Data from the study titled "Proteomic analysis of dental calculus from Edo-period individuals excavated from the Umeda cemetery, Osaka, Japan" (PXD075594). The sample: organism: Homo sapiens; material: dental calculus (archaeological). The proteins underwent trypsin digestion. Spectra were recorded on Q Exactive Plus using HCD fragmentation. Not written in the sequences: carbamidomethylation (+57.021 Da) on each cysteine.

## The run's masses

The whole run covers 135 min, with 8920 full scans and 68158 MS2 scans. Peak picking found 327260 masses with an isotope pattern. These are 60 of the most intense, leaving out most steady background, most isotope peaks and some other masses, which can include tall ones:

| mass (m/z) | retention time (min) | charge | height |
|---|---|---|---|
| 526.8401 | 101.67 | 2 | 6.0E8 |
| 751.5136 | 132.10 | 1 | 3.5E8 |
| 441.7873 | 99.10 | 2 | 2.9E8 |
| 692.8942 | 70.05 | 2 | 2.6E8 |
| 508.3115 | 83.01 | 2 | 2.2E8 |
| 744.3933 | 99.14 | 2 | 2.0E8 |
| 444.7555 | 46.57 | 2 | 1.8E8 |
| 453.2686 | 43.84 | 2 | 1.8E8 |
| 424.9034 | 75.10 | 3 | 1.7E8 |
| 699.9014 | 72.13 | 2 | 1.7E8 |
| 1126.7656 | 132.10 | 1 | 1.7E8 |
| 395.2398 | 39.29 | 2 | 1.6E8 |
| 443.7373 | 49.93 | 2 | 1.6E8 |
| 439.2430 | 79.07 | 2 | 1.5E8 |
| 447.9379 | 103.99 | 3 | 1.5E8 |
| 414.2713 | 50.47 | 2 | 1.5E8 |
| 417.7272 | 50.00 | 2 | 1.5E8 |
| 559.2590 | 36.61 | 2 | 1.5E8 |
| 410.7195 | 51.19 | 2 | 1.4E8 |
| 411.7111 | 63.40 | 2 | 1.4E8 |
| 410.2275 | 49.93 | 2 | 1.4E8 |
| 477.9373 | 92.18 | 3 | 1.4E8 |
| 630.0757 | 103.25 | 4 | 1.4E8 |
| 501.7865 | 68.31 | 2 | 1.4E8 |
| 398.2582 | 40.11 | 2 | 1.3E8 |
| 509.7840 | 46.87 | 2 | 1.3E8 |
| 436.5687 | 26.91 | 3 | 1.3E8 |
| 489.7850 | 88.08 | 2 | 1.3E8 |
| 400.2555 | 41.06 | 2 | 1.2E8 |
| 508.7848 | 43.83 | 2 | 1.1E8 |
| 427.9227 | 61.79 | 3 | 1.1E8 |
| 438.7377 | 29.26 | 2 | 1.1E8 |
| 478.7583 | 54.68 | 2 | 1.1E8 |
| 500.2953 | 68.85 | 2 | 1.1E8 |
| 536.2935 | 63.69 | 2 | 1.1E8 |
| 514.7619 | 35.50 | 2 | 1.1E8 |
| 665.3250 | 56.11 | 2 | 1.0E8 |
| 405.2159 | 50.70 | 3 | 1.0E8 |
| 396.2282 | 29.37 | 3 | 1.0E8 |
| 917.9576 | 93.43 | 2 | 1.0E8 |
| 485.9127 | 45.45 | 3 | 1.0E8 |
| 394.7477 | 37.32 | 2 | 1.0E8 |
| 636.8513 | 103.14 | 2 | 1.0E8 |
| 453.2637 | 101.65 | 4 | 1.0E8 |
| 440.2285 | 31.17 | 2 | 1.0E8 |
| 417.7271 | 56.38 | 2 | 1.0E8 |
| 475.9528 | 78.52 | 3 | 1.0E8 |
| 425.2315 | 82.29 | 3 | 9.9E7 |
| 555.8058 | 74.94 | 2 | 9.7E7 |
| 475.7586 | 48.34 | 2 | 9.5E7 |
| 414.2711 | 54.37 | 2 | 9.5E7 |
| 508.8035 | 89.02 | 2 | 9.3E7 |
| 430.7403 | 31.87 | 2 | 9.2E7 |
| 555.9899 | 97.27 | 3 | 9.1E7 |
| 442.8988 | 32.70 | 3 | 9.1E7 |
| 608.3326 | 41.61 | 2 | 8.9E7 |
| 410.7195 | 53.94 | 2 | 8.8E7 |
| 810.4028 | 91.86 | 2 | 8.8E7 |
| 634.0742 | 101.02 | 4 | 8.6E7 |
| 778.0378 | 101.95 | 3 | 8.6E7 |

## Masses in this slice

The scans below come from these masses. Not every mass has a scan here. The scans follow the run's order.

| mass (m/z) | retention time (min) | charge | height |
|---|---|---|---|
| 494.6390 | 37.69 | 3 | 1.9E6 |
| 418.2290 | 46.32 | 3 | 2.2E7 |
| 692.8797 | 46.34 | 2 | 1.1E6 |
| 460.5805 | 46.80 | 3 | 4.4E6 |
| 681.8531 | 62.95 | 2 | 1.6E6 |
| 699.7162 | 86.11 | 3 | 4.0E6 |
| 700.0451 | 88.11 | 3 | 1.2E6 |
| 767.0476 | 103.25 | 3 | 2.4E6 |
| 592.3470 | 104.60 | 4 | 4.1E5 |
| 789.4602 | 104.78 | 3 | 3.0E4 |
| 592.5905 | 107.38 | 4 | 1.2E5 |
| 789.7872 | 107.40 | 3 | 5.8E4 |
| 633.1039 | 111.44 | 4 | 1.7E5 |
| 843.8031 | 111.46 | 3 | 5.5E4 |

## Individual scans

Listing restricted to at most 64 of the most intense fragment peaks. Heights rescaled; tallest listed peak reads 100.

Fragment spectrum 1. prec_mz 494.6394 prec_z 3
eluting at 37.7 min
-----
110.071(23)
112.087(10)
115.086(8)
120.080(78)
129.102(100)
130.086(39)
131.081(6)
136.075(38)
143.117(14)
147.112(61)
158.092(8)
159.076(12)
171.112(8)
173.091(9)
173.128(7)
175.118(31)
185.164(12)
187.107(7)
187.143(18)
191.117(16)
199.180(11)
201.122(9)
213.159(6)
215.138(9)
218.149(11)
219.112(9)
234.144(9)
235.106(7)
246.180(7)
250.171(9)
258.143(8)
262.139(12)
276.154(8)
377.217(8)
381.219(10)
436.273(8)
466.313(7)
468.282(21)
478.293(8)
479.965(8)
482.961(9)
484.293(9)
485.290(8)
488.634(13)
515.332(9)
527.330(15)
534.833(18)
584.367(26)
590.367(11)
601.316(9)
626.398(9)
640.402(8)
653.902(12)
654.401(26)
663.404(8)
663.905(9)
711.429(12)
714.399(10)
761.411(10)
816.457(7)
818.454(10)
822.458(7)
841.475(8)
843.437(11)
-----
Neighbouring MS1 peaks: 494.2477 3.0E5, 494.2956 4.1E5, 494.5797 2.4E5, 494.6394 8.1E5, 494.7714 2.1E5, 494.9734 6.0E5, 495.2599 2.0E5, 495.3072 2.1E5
Identified fragments: 112.087 (Imm-R-NH3); 131.081 (a2); 158.092 (b3²⁺); 159.076 (b2); 175.118 (y1); 478.293 (y8²⁺); 484.293 (b9²⁺); 488.634 (prec-H2O³⁺); 515.332 (y4); 527.330 (b5); 534.833 (y9²⁺); 584.367 (y10²⁺); 590.367 (b11²⁺); 626.398 (b6); 653.902 (y11-NH3²⁺); 654.401 (b12²⁺); 711.429 (y6-NH3)
Potential peptides:
#1 GTRVIVQGRLVQR 0.99

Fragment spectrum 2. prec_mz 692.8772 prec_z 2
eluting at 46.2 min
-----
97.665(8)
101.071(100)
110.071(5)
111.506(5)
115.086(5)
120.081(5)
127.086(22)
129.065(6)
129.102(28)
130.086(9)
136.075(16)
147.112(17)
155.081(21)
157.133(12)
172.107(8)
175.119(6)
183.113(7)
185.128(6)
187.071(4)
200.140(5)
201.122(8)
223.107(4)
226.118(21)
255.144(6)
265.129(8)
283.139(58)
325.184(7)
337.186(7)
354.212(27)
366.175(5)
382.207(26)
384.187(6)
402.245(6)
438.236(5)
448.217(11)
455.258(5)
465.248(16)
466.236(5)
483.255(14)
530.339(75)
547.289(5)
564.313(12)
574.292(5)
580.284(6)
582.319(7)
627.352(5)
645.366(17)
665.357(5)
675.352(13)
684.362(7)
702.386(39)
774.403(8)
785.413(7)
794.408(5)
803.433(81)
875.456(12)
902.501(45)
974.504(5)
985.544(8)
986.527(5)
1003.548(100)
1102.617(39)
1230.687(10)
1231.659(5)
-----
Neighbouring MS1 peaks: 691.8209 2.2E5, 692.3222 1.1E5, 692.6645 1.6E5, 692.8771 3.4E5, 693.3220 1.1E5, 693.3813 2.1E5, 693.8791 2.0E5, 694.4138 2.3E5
Identified fragments: 101.071 (Imm-Q); 127.086 (a2); 129.102 (y1-H2O); 130.086 (y1-NH3); 147.112 (y1); 155.081 (b2); 183.113 (int. VT-H2O); 201.122 (int. VT); 226.118 (int. PQ); 255.144 (a3); 265.129 (b3-H2O); 283.139 (b3); 325.184 (int. PQV); 354.212 (a4); 382.207 (b4); 455.258 (a5); 465.248 (b5-H2O); 483.255 (b5); 530.339 (y5); 564.313 (b6-H2O); 582.319 (b6); 627.352 (y6-H2O); 645.366 (y6); 665.357 (b7-H2O); 684.362 (prec-NH3²⁺); 702.386 (y7); 803.433 (y8); 902.501 (y9); 985.544 (y10-H2O); 986.527 (y10-NH3); 1003.548 (y10); 1102.617 (y11)
Potential peptides:
#1 GPQVTVTGDGVARK 0.99

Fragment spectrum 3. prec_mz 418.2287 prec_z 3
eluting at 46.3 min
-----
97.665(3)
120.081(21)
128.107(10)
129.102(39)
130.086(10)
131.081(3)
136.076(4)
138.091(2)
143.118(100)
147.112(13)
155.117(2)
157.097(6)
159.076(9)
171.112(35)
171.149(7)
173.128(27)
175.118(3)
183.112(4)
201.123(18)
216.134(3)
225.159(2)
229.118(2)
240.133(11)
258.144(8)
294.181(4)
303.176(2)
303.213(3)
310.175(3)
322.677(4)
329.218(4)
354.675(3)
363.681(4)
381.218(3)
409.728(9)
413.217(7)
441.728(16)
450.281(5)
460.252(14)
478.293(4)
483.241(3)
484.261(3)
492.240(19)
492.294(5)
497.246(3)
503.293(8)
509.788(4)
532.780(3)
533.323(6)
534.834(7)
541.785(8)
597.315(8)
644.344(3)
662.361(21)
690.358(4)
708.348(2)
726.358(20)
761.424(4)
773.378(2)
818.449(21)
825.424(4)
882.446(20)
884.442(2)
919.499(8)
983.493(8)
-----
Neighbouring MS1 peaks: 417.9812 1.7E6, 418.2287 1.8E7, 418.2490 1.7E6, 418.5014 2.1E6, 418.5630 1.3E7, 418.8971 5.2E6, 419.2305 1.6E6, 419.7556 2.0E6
Identified fragments: 120.081 (Imm-F); 129.102 (y1-H2O); 130.086 (y1-NH3); 131.081 (int. TG-CO); 143.118 (a2); 147.112 (y1); 157.097 (int. GV); 159.076 (int. TG); 171.112 (b2); 173.128 (int. VT-CO); 183.112 (int. VT-H2O); 201.123 (int. VT); 229.118 (int. VE); 240.133 (int. VTG-H2O); 258.144 (int. VTG); 303.213 (y2); 354.675 (y5-H2O²⁺); 363.681 (y5²⁺); 381.218 (y6-CH4SO²⁺); 409.728 (y7-CH4SO²⁺); 413.217 (y6²⁺); 441.728 (y7²⁺); 450.281 (y3); 483.241 (y8-H2O²⁺); 509.788 (y9-CH4SO²⁺); 532.780 (y9-H2O²⁺); 541.785 (y9²⁺); 597.315 (y4); 662.361 (y5-CH4SO); 708.348 (y5-H2O); 726.358 (y5); 761.424 (y6-CH4SO); 818.449 (y7-CH4SO); 825.424 (y6); 882.446 (y7); 919.499 (y8-CH4SO); 983.493 (y8)
Potential peptides:
#1 AVVTGVEM[+15.9949]FRK 0.99

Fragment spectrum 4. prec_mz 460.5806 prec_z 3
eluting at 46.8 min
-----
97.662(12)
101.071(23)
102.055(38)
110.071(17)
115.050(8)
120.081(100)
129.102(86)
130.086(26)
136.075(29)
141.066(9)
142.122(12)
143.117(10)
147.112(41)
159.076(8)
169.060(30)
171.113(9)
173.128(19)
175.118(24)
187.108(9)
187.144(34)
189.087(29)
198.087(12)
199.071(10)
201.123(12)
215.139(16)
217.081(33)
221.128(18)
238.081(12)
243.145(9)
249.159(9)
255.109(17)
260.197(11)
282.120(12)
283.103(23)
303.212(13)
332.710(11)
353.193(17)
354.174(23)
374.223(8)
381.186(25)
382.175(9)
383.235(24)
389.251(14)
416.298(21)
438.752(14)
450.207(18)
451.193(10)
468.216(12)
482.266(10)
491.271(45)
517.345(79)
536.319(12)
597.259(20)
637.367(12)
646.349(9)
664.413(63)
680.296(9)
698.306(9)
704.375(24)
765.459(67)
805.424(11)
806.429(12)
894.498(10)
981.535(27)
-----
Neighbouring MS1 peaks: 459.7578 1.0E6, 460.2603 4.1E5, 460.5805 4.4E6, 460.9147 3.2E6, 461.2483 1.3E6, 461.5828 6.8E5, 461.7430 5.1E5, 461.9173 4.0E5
Identified fragments: 101.071 (a1); 102.055 (Imm-E); 115.050 (int. GG); 120.081 (Imm-F); 129.102 (y1-H2O); 130.086 (y1-NH3); 147.112 (y1); 169.060 (b2-NH3); 187.108 (int. VS); 187.144 (int. TI-CO); 189.087 (int. SE-CO); 199.071 (int. SE-H2O); 215.139 (int. TI); 217.081 (int. SE); 282.120 (b4-H2O); 283.103 (b4-NH3); 303.212 (y2); 332.710 (y5²⁺); 374.223 (y6-H2O²⁺); 381.186 (b5-H2O); 382.175 (b5-NH3); 383.235 (y6²⁺); 416.298 (y3); 438.752 (y7-H2O²⁺); 468.216 (b6-H2O); 482.266 (y8-H2O²⁺); 491.271 (y8²⁺); 517.345 (y4); 597.259 (b7-H2O); 664.413 (y5); 698.306 (b8-H2O); 765.459 (y6); 894.498 (y7); 981.535 (y8)
Potential peptides:
#1 QGGGVSETFTIRK 0.99

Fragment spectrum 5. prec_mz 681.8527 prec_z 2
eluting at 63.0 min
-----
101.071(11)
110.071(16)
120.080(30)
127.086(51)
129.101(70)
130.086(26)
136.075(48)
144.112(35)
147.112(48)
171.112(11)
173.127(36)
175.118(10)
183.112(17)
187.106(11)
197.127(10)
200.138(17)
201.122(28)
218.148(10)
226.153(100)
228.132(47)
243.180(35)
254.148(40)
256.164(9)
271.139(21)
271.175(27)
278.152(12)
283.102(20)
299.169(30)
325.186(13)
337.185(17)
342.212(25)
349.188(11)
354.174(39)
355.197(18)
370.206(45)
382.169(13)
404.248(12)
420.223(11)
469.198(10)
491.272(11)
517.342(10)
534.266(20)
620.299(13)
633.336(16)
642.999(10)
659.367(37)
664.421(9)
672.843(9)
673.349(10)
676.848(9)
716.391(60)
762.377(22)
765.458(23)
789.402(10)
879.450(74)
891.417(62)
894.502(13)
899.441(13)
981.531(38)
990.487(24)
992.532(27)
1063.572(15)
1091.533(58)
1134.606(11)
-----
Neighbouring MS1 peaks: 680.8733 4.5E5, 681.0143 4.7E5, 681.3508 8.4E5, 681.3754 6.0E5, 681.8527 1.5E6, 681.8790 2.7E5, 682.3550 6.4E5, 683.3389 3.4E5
Relative to scan 4, the neutral mass is about 17.03 Da lighter. Recurring here: scan 4's y1, y4, y5, y6, y7, y8 and y8²⁺.
Identified fragments: 101.071 (Imm-Q); 120.080 (Imm-F); 129.101 (y1-H2O); 130.086 (y1-NH3); 147.112 (y1); 283.102 (b4); 354.174 (a5); 382.169 (b5); 469.198 (b6); 491.272 (y8²⁺); 517.342 (y4); 664.421 (y5); 672.843 (prec-H2O²⁺); 673.349 (prec-NH3²⁺); 765.458 (y6); 894.502 (y7); 981.531 (y8); 1063.572 (y9-NH3)
Potential peptides:
#1 [-17.0265]-QGGGVSETFTIRK 0.99

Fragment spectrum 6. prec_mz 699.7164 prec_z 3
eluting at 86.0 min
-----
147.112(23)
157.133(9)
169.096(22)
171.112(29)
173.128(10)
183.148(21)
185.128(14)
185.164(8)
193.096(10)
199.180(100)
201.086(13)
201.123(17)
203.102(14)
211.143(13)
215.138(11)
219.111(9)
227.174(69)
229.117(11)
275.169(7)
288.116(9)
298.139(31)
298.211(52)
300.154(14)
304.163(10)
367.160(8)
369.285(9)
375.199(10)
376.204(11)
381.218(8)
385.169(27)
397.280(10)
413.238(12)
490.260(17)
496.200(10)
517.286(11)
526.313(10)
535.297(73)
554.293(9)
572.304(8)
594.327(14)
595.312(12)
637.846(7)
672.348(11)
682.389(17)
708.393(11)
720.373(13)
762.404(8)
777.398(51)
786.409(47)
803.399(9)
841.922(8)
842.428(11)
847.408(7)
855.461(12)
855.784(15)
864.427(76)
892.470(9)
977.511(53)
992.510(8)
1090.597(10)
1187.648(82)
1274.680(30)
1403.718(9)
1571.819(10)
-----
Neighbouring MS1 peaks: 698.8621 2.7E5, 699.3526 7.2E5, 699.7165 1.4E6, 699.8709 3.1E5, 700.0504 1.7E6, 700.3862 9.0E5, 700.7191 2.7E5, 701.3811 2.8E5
Identified fragments: 147.112 (y1); 157.133 (int. IA-CO); 169.096 (int. PA); 171.112 (int. AV); 173.128 (int. LS-CO); 183.148 (int. PI-CO); 185.128 (int. IA); 199.180 (a2); 201.086 (int. AE); 201.123 (int. LS); 211.143 (int. PI); 227.174 (b2); 229.117 (int. VE); 288.116 (int. AES); 298.139 (int. EPA); 298.211 (b3); 300.154 (int. AVE); 369.285 (a4); 381.218 (y3); 385.169 (int. PAES); 397.280 (b4); 413.238 (int. IAVE); 535.297 (y5); 594.327 (y12²⁺); 637.846 (y13²⁺); 720.373 (y7); 777.398 (y8); 786.409 (y16²⁺); 841.922 (y17-H2O²⁺); 842.428 (y17-H2O²⁺+i); 847.408 (y9-NH3); 864.427 (y9); 892.470 (b9-H2O); 977.511 (y10); 1090.597 (y11); 1187.648 (y12); 1274.680 (y13); 1403.718 (y14); 1571.819 (y16)
Potential peptides:
#1 IIAVEPAESPILSGGQPGPHK 0.99

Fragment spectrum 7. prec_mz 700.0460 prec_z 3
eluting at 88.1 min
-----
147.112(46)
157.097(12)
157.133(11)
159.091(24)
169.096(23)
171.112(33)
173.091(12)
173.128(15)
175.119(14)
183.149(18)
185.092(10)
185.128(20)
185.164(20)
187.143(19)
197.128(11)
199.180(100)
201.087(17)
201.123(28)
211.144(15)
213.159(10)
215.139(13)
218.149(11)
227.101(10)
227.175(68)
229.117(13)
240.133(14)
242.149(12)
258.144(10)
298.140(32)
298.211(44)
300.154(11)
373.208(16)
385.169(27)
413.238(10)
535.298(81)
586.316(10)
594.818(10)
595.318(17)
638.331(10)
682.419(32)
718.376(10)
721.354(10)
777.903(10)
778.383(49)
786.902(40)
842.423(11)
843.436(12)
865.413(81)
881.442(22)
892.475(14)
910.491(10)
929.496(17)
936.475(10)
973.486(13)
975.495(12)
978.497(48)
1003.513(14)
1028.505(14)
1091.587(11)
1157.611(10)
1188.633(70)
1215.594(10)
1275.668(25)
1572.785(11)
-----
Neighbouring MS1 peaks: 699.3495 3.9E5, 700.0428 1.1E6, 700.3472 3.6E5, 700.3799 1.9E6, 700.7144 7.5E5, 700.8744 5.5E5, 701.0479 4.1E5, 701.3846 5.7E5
Against scan 6, the neutral mass is about 0.99 Da heavier. The peaks in common include scan 6's b2, b3, y1 and y5. Shifted by that mass: scan 6's y7 to 721.354, y8 to 778.383, y9 to 865.413, y10 to 978.497, y11 to 1091.587.
Identified fragments: 147.112 (y1); 157.097 (int. SP-CO); 157.133 (int. IA-CO); 169.096 (int. PA); 171.112 (int. AV); 173.091 (int. AE-CO); 173.128 (int. LS-CO); 183.149 (int. PI-CO); 185.092 (int. SP); 185.128 (int. IA); 199.180 (a2); 201.087 (int. AE); 201.123 (int. LS); 211.144 (int. PI); 227.101 (int. EP); 227.175 (b2); 229.117 (int. VE); 240.133 (int. LSG-H2O); 258.144 (int. LSG); 298.140 (int. EPA); 298.211 (b3); 300.154 (int. AVE); 385.169 (int. PAES); 413.238 (int. IAVE); 535.298 (y5); 594.818 (y12²⁺); 638.331 (y13²⁺); 721.354 (y7); 777.903 (y16-H2O²⁺); 778.383 (y8); 786.902 (y16²⁺); 842.423 (y17-H2O²⁺); 865.413 (y9); 892.475 (b9-H2O); 910.491 (b9); 936.475 (y19²⁺); 978.497 (y10); 1091.587 (y11); 1188.633 (y12); 1275.668 (y13); 1572.785 (y16)
Potential peptides:
#1 IIAVEPAESPILSGGQ[+0.9840]PGPHK 0.95

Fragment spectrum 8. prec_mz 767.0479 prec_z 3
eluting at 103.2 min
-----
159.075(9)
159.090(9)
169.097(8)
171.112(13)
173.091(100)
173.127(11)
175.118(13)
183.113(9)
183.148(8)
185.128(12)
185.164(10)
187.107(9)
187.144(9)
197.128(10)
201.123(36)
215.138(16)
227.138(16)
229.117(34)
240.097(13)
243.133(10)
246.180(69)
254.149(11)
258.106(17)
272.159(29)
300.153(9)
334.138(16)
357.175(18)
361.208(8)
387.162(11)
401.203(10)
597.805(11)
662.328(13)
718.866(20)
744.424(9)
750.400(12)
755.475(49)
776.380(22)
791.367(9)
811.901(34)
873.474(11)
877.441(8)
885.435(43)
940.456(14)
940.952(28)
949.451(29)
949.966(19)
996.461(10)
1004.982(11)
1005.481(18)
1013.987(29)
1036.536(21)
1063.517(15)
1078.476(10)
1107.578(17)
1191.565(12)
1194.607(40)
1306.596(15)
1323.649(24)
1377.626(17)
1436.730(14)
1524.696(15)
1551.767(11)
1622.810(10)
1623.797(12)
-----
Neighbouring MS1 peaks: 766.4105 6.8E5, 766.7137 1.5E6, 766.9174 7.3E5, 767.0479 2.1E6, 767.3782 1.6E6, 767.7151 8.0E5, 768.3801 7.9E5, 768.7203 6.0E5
Identified fragments: 159.075 (int. SA); 171.112 (int. AV); 173.091 (b2); 201.123 (int. VE-CO); 215.138 (int. LE-CO); 229.117 (int. VE); 240.097 (int. EQ-H2O); 243.133 (int. LE); 246.180 (y2); 254.149 (b3-H2O); 258.106 (int. EQ); 272.159 (b3); 300.153 (int. AVE); 334.138 (int. FAD); 357.175 (int. VEQ); 361.208 (y3); 401.203 (b4); 597.805 (y10²⁺); 662.328 (y11²⁺); 718.866 (y12²⁺); 744.424 (y6); 776.380 (y13²⁺); 811.901 (y14²⁺); 873.474 (y7); 885.435 (y15²⁺); 940.456 (y16-H2O²⁺); 940.952 (y16-NH3²⁺); 949.451 (y16²⁺); 1004.982 (y17-H2O²⁺); 1005.481 (y17-NH3²⁺); 1013.987 (y17²⁺); 1036.536 (y8); 1063.517 (y18²⁺); 1107.578 (y9); 1194.607 (y10); 1323.649 (y11); 1436.730 (y12); 1551.767 (y13); 1622.810 (y14)
Potential peptides:
#1 TAVEQFADLESAYERVQDVK via the M+1 peak 0.99

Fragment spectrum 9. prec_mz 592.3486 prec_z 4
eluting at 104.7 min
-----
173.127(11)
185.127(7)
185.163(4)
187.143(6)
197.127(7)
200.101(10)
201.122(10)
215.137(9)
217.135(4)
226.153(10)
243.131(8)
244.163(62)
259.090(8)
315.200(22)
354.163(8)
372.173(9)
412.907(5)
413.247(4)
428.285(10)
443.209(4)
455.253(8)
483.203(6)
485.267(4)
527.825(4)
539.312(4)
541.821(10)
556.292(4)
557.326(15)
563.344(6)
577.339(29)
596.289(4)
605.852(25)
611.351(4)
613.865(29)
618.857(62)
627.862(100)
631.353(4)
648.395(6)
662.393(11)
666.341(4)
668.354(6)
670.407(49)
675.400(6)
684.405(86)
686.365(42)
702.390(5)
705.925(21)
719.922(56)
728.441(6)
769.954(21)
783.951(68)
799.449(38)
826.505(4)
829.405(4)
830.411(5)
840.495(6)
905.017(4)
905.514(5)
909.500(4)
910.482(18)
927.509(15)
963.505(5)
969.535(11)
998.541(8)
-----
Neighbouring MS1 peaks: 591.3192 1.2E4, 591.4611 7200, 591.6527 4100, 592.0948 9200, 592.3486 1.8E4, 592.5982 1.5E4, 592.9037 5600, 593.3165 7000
Identified fragments: 173.127 (int. IS-CO); 185.127 (int. AI); 187.143 (int. TL-CO); 197.127 (int. TL-H2O); 200.101 (int. AQ); 201.122 (int. IS); 215.137 (int. TL); 226.153 (y2-H2O); 243.131 (int. LE); 244.163 (y2); 259.090 (int. EE); 315.200 (y3); 354.163 (int. LEE-H2O); 372.173 (int. LEE); 428.285 (y4); 443.209 (int. EELA); 455.253 (y8-H2O²⁺); 539.312 (y5-H2O); 541.821 (b11²⁺); 557.326 (y5); 577.339 (b12²⁺); 618.857 (b13-H2O²⁺); 627.862 (b13²⁺); 668.354 (y6-H2O); 675.400 (b14-H2O²⁺); 684.405 (b14²⁺); 686.365 (y6); 719.922 (b15²⁺); 783.951 (b16²⁺); 799.449 (y7); 840.495 (b17²⁺); 905.017 (b18²⁺); 905.514 (b18²⁺+i); 909.500 (y8-H2O); 910.482 (y8-NH3); 927.509 (y8); 969.535 (b19²⁺); 998.541 (y9)
Potential peptides:
#1 LGRAAISRGSLATLAQLEELAPK via the M+1 peak 0.90

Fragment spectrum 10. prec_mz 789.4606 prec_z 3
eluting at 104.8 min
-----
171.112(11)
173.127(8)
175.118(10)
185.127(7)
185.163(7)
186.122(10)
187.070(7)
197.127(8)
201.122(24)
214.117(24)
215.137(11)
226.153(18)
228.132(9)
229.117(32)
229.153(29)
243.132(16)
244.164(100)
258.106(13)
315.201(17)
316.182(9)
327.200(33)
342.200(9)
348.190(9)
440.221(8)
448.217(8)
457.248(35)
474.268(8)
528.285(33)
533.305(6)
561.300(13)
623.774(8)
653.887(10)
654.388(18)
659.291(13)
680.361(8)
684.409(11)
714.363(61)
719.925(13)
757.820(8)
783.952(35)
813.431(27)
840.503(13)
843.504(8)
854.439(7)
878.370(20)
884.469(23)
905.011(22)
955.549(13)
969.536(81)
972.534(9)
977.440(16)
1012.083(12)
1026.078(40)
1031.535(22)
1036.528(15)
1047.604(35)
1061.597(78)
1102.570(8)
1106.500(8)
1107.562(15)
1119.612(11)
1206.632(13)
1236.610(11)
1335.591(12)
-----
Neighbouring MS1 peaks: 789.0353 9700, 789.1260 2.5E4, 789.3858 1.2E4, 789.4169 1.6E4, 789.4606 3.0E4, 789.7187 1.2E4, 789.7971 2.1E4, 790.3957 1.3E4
Identified fragments: 171.112 (b2); 226.153 (y2-H2O); 244.164 (y2); 315.201 (y3); 533.305 (b11-NH3²⁺); 684.409 (b14²⁺); 719.925 (b15²⁺); 783.952 (b16²⁺); 840.503 (b17²⁺); 905.011 (b18²⁺); 969.536 (b19²⁺); 1026.078 (b20²⁺); 1061.597 (b21²⁺)
Potential peptides:
#1 LGRAAISRGSLATLAQLEELAPK via the M+1 peak 0.90

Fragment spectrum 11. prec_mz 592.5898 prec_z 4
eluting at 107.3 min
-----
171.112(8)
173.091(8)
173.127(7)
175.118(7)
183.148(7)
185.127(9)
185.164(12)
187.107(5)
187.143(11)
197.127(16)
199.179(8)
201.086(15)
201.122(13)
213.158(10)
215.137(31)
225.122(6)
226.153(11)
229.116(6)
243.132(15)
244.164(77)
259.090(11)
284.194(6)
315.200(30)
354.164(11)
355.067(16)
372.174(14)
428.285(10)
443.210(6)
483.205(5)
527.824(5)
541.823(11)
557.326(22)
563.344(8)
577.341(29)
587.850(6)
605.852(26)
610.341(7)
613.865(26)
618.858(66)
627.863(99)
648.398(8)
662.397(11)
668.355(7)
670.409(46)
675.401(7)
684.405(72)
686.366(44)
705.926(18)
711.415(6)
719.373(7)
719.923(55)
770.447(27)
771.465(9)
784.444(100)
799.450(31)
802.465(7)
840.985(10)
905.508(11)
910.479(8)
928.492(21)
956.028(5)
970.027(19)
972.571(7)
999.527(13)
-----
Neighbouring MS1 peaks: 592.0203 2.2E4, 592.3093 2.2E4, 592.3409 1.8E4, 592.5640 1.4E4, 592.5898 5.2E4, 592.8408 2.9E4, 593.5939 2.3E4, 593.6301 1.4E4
Identified fragments: 171.112 (b2); 173.091 (int. AT); 173.127 (int. IS-CO); 185.127 (int. AI); 187.143 (int. TL-CO); 197.127 (int. TL-H2O); 201.086 (int. AQ[+0.9840]); 201.122 (int. IS); 215.137 (int. TL); 226.153 (y2-H2O); 243.132 (int. Q[+0.9840]L); 244.164 (y2); 259.090 (int. EE); 315.200 (y3); 354.164 (int. Q[+0.9840]LE-H2O); 372.174 (int. Q[+0.9840]LE); 428.285 (y4); 443.210 (int. AQ[+0.9840]LE); 541.823 (b11²⁺); 557.326 (y5); 577.341 (b12²⁺); 618.858 (b13-H2O²⁺); 627.863 (b13²⁺); 668.355 (y6-H2O); 675.401 (b14-H2O²⁺); 684.405 (b14²⁺); 686.366 (y6); 711.415 (b15-NH3²⁺); 719.923 (b15²⁺); 784.444 (b16²⁺); 799.450 (y7); 840.985 (b17²⁺); 905.508 (b18²⁺); 910.479 (y8-H2O); 928.492 (y8); 970.027 (b19²⁺); 999.527 (y9)
Potential peptides:
#1 LGRAAISRGSLATLAQ[+0.9840]LEELAPK via the M+1 peak 0.90

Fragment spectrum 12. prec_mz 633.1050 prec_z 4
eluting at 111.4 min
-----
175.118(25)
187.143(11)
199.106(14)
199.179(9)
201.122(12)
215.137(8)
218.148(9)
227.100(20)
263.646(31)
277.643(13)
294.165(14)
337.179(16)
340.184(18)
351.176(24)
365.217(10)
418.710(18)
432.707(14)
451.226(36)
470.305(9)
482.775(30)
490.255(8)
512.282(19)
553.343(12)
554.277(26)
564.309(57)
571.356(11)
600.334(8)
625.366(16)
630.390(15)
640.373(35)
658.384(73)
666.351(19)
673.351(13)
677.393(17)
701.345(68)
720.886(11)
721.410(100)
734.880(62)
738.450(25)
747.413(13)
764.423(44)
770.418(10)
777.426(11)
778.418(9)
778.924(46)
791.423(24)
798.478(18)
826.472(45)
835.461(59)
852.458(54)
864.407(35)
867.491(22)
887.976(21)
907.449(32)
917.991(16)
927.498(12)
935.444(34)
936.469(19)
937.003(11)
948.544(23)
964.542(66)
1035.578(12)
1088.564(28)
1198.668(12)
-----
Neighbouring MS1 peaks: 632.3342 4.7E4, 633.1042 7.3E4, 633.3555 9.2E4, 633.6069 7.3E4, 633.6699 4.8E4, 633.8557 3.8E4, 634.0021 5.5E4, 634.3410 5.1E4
Identified fragments: 175.118 (y1); 187.143 (int. IT-CO); 201.122 (int. SI); 215.137 (int. IT); 294.165 (int. RH); 451.226 (y3); 470.305 (b4); 490.255 (b13³⁺); 553.343 (b5-H2O); 564.309 (y4); 571.356 (b5); 630.390 (a6); 640.373 (b6-H2O); 658.384 (b6); 666.351 (b12²⁺); 677.393 (y5); 721.410 (y12²⁺); 734.880 (b13²⁺); 764.423 (y6); 770.418 (y13-NH3²⁺); 778.924 (y13²⁺); 791.423 (b14²⁺); 798.478 (a8); 826.472 (b8); 835.461 (y7); 852.458 (y14²⁺); 887.976 (y15²⁺); 917.991 (b17-H2O²⁺); 927.498 (y16-H2O²⁺); 948.544 (y8); 1088.564 (b10)
Potential peptides:
#1 TRVITSPAFDSRHILASILFER 0.99

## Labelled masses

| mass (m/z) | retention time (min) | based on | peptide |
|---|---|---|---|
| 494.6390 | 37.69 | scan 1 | GTRVIVQGRLVQR |
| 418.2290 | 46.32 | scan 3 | AVVTGVEM[+15.9949]FRK |
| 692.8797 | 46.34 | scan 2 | GPQVTVTGDGVARK |
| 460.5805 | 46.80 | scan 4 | QGGGVSETFTIRK |
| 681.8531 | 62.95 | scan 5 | [-17.0265]-QGGGVSETFTIRK |
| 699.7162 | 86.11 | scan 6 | IIAVEPAESPILSGGQPGPHK |
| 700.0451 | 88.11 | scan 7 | IIAVEPAESPILSGGQ[+0.9840]PGPHK |
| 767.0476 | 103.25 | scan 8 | TAVEQFADLESAYERVQDVK via the M+1 peak |
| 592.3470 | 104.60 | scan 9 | LGRAAISRGSLATLAQLEELAPK via the M+1 peak |
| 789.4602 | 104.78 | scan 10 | LGRAAISRGSLATLAQLEELAPK via the M+1 peak |
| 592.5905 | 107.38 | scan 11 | LGRAAISRGSLATLAQ[+0.9840]LEELAPK via the M+1 peak |
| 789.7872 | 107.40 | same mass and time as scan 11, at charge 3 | LGRAAISRGSLATLAQ[+0.9840]LEELAPK via the M+1 peak |
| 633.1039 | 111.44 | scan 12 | TRVITSPAFDSRHILASILFER |
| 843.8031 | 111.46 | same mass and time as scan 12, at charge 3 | TRVITSPAFDSRHILASILFER |